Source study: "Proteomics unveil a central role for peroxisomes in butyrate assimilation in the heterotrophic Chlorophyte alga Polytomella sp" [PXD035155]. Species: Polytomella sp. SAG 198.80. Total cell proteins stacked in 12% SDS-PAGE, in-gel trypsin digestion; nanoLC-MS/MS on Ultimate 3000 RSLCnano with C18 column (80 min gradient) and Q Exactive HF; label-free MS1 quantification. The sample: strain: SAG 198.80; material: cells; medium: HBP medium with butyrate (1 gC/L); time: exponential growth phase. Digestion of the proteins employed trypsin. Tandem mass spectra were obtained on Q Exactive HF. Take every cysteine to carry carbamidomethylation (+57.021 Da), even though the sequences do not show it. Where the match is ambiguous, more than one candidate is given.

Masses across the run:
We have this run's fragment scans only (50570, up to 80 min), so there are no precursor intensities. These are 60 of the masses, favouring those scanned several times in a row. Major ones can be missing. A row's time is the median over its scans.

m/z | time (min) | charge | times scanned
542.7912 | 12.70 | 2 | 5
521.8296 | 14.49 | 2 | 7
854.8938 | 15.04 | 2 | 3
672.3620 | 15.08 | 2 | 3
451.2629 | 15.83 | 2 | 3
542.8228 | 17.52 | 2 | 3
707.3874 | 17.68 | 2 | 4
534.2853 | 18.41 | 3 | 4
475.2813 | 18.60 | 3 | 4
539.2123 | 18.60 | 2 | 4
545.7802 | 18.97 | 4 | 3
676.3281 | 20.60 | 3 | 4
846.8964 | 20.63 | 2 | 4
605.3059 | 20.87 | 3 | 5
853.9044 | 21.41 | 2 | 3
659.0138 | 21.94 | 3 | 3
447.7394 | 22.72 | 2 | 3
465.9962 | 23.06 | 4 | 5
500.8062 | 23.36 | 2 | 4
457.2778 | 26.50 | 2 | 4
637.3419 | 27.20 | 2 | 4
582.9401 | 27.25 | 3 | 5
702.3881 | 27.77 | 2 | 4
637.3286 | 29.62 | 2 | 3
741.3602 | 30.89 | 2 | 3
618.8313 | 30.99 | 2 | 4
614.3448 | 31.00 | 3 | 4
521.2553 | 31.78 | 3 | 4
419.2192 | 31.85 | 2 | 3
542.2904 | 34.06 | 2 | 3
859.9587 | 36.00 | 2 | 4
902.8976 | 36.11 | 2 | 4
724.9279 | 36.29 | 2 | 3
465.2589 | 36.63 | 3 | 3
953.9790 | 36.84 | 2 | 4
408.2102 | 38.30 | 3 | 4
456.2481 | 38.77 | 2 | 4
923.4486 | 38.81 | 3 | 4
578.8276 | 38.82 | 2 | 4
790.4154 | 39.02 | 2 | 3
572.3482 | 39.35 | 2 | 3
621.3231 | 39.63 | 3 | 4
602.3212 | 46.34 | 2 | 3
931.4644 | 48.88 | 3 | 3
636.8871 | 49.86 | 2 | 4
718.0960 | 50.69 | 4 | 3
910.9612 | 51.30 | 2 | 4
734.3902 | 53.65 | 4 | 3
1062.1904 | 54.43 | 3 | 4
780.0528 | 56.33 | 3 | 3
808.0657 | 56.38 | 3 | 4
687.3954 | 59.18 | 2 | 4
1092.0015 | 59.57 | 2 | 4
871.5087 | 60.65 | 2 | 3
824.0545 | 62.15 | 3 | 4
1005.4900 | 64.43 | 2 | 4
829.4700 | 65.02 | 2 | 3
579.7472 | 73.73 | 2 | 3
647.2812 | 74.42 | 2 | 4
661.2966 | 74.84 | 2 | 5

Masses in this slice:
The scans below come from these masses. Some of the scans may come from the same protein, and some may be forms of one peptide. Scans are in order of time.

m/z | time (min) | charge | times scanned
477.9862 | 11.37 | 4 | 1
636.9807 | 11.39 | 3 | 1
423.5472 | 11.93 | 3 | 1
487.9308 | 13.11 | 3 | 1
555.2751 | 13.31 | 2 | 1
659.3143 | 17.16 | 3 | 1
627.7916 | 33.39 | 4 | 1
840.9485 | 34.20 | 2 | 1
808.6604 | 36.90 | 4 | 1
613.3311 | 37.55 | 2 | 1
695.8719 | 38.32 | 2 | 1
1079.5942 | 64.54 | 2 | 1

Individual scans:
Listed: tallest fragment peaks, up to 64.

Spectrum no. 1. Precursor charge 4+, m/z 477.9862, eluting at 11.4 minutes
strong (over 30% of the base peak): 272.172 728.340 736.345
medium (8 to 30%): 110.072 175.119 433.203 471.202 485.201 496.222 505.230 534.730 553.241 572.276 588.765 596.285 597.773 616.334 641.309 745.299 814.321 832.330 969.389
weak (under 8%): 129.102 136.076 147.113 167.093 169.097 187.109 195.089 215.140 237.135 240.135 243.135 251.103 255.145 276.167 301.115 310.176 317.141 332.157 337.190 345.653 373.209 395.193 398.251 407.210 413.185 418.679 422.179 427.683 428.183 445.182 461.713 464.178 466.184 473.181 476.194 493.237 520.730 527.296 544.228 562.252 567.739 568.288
Top hit: TKLESGVANSGHSYAMTR, 98%
Source protein: Peptidase M16C associated domain-containing protein (PPAR00522_LOCUS9137, A0A7S0UV25, Polytomella parva)
Fragment matches: 175.119 is y1 +R, 276.167 is y2 +T, 407.210 is y3 +M, 641.309 is y5 +YA, 728.340 is y6 +S, 433.203 is y7++ +H, 461.713 is y8++ +G, 505.230 is y9++ +S, 562.252 is y10++ +N, 597.773 is y11++ +A, 616.334 is b6, 496.222 is y9-H2O++, 553.241 is y10-H2O++, 588.765 is y11-H2O++, 445.182 is internal-GHSY, 110.072 is imm(H), 136.076 is imm(Y)

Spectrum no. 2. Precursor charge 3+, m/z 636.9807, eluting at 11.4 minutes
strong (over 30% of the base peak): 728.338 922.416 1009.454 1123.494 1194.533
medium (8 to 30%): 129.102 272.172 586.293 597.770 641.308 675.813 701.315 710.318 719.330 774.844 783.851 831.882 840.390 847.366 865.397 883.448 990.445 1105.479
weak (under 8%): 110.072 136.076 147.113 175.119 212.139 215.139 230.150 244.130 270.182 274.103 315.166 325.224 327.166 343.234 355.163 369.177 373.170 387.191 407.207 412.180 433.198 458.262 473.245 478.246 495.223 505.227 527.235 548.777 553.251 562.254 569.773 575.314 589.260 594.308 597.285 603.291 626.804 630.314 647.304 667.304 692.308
Same neutral mass as scan 1, at another charge and at about the same time. The peaks in common include that scan's y1, y3, y5, y6, y7++, y9++, y10++ and y11++.
Top hit: TKLESGVANSGHSYAMTR, 99%
Source protein: Peptidase M16C associated domain-containing protein (PPAR00522_LOCUS9137, A0A7S0UV25, Polytomella parva)
Fragment matches: 175.119 is y1 +R, 407.207 is y3 +MT, 478.246 is y4 +A, 641.308 is y5 +Y, 728.338 is y6 +S, 865.397 is y7 +H, 433.198 is y7++, 922.416 is y8 +G, 1009.454 is y9 +S, 505.227 is y9++, 1123.494 is y10 +N, 562.254 is y10++, 1194.533 is y11 +A, 597.770 is y11++, 647.304 is y12++ +V, 675.813 is y13++ +G, 719.330 is y14++ +S, 783.851 is y15++ +E, 840.390 is y16++ +L, 230.150 is b2 +TK, 343.234 is b3 +L, 1105.479 is y10-H2O, 553.251 is y10-H2O++, 589.260 is y11-NH3++, 667.304 is y13-NH3++, 774.844 is y15-H2O++, 831.882 is y16-NH3++, 212.139 is b2-H2O, 325.224 is b3-H2O, 883.448 is b9-NH3, 244.130 is internal-SGV, 274.103 is internal-ESG, 315.166 is internal-SGVA, 373.170 is internal-ESGV, 458.262 is internal-KLES, 110.072 is imm(H), 136.076 is imm(Y)

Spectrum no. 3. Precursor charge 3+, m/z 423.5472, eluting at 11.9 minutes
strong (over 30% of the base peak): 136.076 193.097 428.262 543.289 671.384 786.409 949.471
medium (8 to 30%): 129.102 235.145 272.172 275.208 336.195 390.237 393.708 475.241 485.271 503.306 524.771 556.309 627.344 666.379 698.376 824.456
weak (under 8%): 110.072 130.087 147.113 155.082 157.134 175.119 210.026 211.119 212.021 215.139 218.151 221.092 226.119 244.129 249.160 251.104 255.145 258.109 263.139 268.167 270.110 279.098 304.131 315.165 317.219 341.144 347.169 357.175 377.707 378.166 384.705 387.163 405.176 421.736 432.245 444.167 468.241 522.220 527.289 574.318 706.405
Top hit: GYVYDKDGVPR, 99%
Source protein: Oxysterol-binding protein (PPAR00522_LOCUS22186, A0A7S0VRR3, Polytomella parva)
Fragment matches: 175.119 is y1 +R, 272.172 is y2 +P, 428.262 is y4 +GV, 543.289 is y5 +D, 671.384 is y6 +K, 336.195 is y6++, 786.409 is y7 +D, 393.708 is y7++, 949.471 is y8 +Y, 475.241 is y8++, 524.771 is y9++ +V, 221.092 is b2 +GY, 255.145 is y2-NH3, 384.705 is y7-H2O++, 193.097 is a2, 235.145 is internal-YV-CO, 244.129 is internal-DK, 251.104 is internal-YD-CO, 263.139 is internal-YV, 279.098 is internal-YD, 378.166 is internal-VYD, 522.220 is internal-YDKD, 136.076 is imm(Y)

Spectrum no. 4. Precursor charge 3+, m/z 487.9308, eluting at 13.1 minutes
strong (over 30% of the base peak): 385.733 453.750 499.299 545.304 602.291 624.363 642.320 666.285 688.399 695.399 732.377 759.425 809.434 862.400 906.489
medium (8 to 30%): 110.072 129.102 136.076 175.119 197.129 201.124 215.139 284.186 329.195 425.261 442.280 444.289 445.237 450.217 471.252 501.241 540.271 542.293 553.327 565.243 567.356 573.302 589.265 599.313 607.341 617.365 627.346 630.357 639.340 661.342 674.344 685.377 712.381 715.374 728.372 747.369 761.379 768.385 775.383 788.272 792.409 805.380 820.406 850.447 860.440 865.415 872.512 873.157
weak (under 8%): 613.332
Top hit: LAAGEM(ox)LAAGADKVK isolated at M+1, 70%
Source protein: Oxysterol-binding protein (PPAR00522_LOCUS22186, A0A7S0VRR3, Polytomella parva), if the peptide is right
Fragment matches: 617.365 is y6, 688.399 is y7 +A, 759.425 is y8 +A, 872.512 is y9 +L, 674.344 is y14++, 589.265 is b6, 129.102 is y1-H2O

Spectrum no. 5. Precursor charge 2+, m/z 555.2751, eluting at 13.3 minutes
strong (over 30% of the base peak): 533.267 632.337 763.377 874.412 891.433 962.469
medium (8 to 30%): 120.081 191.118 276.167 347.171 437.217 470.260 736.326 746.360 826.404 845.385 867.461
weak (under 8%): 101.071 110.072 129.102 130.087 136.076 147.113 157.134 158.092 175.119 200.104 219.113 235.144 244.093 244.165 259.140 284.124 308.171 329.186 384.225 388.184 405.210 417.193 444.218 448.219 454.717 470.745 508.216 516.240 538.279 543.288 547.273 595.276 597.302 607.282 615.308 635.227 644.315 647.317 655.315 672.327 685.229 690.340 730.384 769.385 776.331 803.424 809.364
Top hit: FAQMVQETR, 99%
Source protein: Peptidase M16C associated domain-containing protein (PPAR00522_LOCUS9137, A0A7S0UV25, Polytomella parva)
Fragment matches: 175.119 is y1 +R, 276.167 is y2 +T, 405.210 is y3 +E, 533.267 is y4 +Q, 632.337 is y5 +V, 763.377 is y6 +M, 891.433 is y7 +Q, 962.469 is y8 +A, 219.113 is b2 +FA, 347.171 is b3 +Q, 158.092 is y1-NH3, 259.140 is y2-NH3, 388.184 is y3-NH3, 516.240 is y4-NH3, 615.308 is y5-NH3, 874.412 is y7-NH3, 437.217 is y7-H2O++, 191.118 is a2, 200.104 is internal-AQ, 101.071 is imm(Q), 120.081 is imm(F)

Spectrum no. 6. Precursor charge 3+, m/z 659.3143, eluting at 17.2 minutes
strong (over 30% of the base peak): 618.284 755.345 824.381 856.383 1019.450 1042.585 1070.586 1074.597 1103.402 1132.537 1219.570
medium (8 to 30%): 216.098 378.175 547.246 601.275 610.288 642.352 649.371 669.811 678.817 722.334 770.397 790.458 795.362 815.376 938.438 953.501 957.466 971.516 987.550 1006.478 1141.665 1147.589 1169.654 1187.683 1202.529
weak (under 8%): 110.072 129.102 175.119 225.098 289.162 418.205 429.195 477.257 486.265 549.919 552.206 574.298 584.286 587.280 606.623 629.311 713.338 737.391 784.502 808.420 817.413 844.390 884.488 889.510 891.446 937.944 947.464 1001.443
Top hit: TGGLGFSHSLYTHAEEGGR, 99%
Source protein: Peptidase M16C associated domain-containing protein (PPAR00522_LOCUS9137, A0A7S0UV25, Polytomella parva)
Fragment matches: 175.119 is y1 +R, 289.162 is y3 +GG, 418.205 is y4 +E, 547.246 is y5 +E, 618.284 is y6 +A, 755.345 is y7 +H, 378.175 is y7++, 856.383 is y8 +T, 1019.450 is y9 +Y, 1132.537 is y10 +L, 1219.570 is y11 +S, 610.288 is y11++, 678.817 is y12++ +H, 722.334 is y13++ +S, 824.381 is y15++ +GF, 606.623 is y17+++ +GL, 937.944 is y18++ +G, 216.098 is b3 +TGG, 844.390 is b9, 1001.443 is y9-H2O, 669.811 is y12-H2O++, 815.376 is y15-H2O++, 225.098 is internal-SH, 110.072 is imm(H), 938.438 is y18++ M+1

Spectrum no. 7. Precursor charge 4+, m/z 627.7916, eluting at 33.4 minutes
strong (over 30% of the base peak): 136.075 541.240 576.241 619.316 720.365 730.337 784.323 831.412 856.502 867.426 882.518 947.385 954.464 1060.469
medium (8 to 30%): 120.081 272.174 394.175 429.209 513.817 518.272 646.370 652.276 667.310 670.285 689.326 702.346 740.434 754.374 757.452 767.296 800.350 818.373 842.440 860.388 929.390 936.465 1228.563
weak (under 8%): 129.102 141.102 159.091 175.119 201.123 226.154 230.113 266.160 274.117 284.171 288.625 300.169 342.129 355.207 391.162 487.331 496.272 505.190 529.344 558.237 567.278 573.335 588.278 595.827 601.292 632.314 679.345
Top hit: LWTCTPKPEDYYSFTTYAHK, 99%
Source protein: Oxysterol-binding protein (PPAR00522_LOCUS22186, A0A7S0VRR3, Polytomella parva)
Fragment matches: 284.171 is y2 +HK, 355.207 is y3 +A, 518.272 is y4 +Y, 619.316 is y5 +T, 720.365 is y6 +T, 867.426 is y7 +F, 954.464 is y8 +S, 541.240 is y13+++, 300.169 is b2 +LW, 1228.563 is b10, 129.102 is y1-H2O, 266.160 is y2-H2O, 272.174 is a2, 342.129 is internal-PED, 505.190 is internal-PEDY, 567.278 is internal-PKPED, 730.337 is internal-PKPEDY, 120.081 is imm(F), 136.075 is imm(Y), 159.091 is imm(W)

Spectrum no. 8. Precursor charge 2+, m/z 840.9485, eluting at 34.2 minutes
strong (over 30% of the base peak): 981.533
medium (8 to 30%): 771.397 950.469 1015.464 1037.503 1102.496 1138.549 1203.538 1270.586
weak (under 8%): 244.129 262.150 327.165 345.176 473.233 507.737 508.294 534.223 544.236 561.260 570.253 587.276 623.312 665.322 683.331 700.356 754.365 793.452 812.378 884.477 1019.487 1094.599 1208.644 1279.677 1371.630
Top hit: LNSSANIPLPLPSDSR, 99%
Source protein: Oxysterol-binding protein (PPAR00522_LOCUS22186, A0A7S0VRR3, Polytomella parva)
Fragment matches: 262.150 is y2 +SR, 561.260 is y5 +PSD, 771.397 is y7 +PL, 884.477 is y8 +L, 981.533 is y9 +P, 473.233 is b5, 587.276 is b6 +N, 700.356 is b7 +I, 544.236 is y5-NH3, 754.365 is y7-NH3, 570.253 is b6-NH3, 683.331 is b7-NH3

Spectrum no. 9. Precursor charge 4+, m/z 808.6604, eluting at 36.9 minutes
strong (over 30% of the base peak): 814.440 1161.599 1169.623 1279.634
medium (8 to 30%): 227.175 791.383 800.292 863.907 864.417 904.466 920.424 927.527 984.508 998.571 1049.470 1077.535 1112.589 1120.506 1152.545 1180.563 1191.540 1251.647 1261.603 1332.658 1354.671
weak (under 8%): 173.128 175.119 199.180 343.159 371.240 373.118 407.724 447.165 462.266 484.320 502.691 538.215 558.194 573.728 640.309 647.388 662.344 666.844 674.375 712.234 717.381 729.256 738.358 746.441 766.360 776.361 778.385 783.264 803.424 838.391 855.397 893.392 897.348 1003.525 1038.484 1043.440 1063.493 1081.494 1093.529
Top hit: ILVSGLWNAHVDTVPCDGQGNALPGEEVKR, 90%
Source protein: Oxysterol-binding protein (PPAR00522_LOCUS22186, A0A7S0VRR3, Polytomella parva)
Fragment matches: 175.119 is y1 +R, 717.381 is y6, 814.440 is y7 +P, 407.724 is y7++, 927.527 is y8 +L, 998.571 is y9 +A, 1112.589 is y10 +N, 1169.623 is y11 +G, 863.907 is y16++, 227.175 is b2 +IL, 855.397 is y16-NH3++, 199.180 is a2, 373.118 is internal-PCD, 558.194 is internal-PCDGQ

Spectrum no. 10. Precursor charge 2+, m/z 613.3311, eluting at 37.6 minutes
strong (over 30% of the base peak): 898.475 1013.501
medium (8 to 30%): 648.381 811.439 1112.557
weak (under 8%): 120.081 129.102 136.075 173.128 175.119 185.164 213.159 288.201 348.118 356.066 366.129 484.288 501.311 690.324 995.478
Top hit: LVDSYFNIVR, 99%
Source protein: GED domain-containing protein (PPAR00522_LOCUS9853, A0A7S0V404, Polytomella parva)
Fragment matches: 175.119 is y1 +R, 501.311 is y4 +NIV, 648.381 is y5 +F, 811.439 is y6 +Y, 898.475 is y7 +S, 1013.501 is y8 +D, 1112.557 is y9 +V, 213.159 is b2 +LV, 484.288 is y4-NH3, 185.164 is a2, 348.118 is internal-DSY-H2O, 366.129 is internal-DSY, 120.081 is imm(F), 136.075 is imm(Y)

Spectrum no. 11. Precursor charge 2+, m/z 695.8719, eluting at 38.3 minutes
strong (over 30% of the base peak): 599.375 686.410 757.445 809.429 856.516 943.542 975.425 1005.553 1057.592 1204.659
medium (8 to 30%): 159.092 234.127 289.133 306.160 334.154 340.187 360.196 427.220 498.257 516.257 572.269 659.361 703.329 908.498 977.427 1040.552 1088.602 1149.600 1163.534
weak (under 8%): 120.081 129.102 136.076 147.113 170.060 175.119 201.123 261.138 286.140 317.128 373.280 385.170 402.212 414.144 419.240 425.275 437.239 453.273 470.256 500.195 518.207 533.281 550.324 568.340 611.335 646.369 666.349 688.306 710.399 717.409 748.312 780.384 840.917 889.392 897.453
Top hit: WFNSVASPELIK, 99%
Source protein: Oxysterol-binding protein (PPAR00522_LOCUS22186, A0A7S0VRR3, Polytomella parva)
Fragment matches: 147.113 is y1 +K, 373.280 is y3 +LI, 599.375 is y5 +PE, 686.410 is y6 +S, 757.445 is y7 +A, 856.516 is y8 +V, 943.542 is y9 +S, 1057.592 is y10 +N, 1204.659 is y11 +F, 334.154 is b2 +WF, 129.102 is y1-H2O, 1040.552 is y10-NH3, 518.207 is b4-NH3, 688.306 is b6-NH3, 306.160 is a2, 340.187 is internal-PEL, 385.170 is internal-ASPE, 427.220 is internal-SPEL, 453.273 is internal-PELI, 120.081 is imm(F), 159.092 is imm(W)

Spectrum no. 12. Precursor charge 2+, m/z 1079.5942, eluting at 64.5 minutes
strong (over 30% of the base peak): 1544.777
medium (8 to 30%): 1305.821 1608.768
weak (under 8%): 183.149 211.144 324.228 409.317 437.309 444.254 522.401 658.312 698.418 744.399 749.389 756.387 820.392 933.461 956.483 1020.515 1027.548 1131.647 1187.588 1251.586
Top hit: LLPLLPLFCASLTQM(ox)PTAR, 90%
Source protein: Peptidase M16C associated domain-containing protein (PPAR00522_LOCUS9137, A0A7S0UV25, Polytomella parva)
Fragment matches: 444.254 is y4, 820.392 is y7 +TQM(ox), 933.461 is y8 +L, 1020.515 is y9 +S, 1251.586 is y11 +CA, 1608.768 is y14 +PLF, 324.228 is b3 +LLP, 437.309 is b4 +L, 1027.548 is y10-CH4SO, 1544.777 is y14-CH4SO, 409.317 is a4

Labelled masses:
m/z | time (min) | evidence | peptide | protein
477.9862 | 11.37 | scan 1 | TKLESGVANSGHSYAMTR | Peptidase M16C associated domain-containing protein (A0A7S0UV25)
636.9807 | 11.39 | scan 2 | TKLESGVANSGHSYAMTR | Peptidase M16C associated domain-containing protein (A0A7S0UV25)
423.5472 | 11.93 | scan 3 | GYVYDKDGVPR | Oxysterol-binding protein (A0A7S0VRR3)
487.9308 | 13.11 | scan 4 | LAAGEM(ox)LAAGADKVK isolated at M+1 (uncertain) | Oxysterol-binding protein (A0A7S0VRR3), if the peptide is right
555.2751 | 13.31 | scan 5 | FAQMVQETR | Peptidase M16C associated domain-containing protein (A0A7S0UV25)
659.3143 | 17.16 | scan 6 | TGGLGFSHSLYTHAEEGGR | Peptidase M16C associated domain-containing protein (A0A7S0UV25)
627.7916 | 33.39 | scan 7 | LWTCTPKPEDYYSFTTYAHK | Oxysterol-binding protein (A0A7S0VRR3)
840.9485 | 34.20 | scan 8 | LNSSANIPLPLPSDSR | Oxysterol-binding protein (A0A7S0VRR3)
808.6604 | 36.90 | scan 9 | ILVSGLWNAHVDTVPCDGQGNALPGEEVKR | Oxysterol-binding protein (A0A7S0VRR3)
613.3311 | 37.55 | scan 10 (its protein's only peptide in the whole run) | LVDSYFNIVR | GED domain-containing protein (A0A7S0V404) (rests on one peptide)
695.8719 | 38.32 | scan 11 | WFNSVASPELIK | Oxysterol-binding protein (A0A7S0VRR3)
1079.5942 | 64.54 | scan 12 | LLPLLPLFCASLTQM(ox)PTAR | Peptidase M16C associated domain-containing protein (A0A7S0UV25)

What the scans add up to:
- Scans 1, 2, 5, 6 and 12: 4 peptides of Peptidase M16C associated domain-containing protein (PPAR00522_LOCUS9137, A0A7S0UV25, Polytomella parva). These scans cover residues 84-102, 116-134 and 172-198 of its 265 residues.
- Scans 3, 7, 8, 9 and 11: 5 peptides of Oxysterol-binding protein (PPAR00522_LOCUS22186, A0A7S0VRR3, Polytomella parva). These scans cover residues 273-349 and 394-405 of its 459 residues. Scan 4 may belong here too.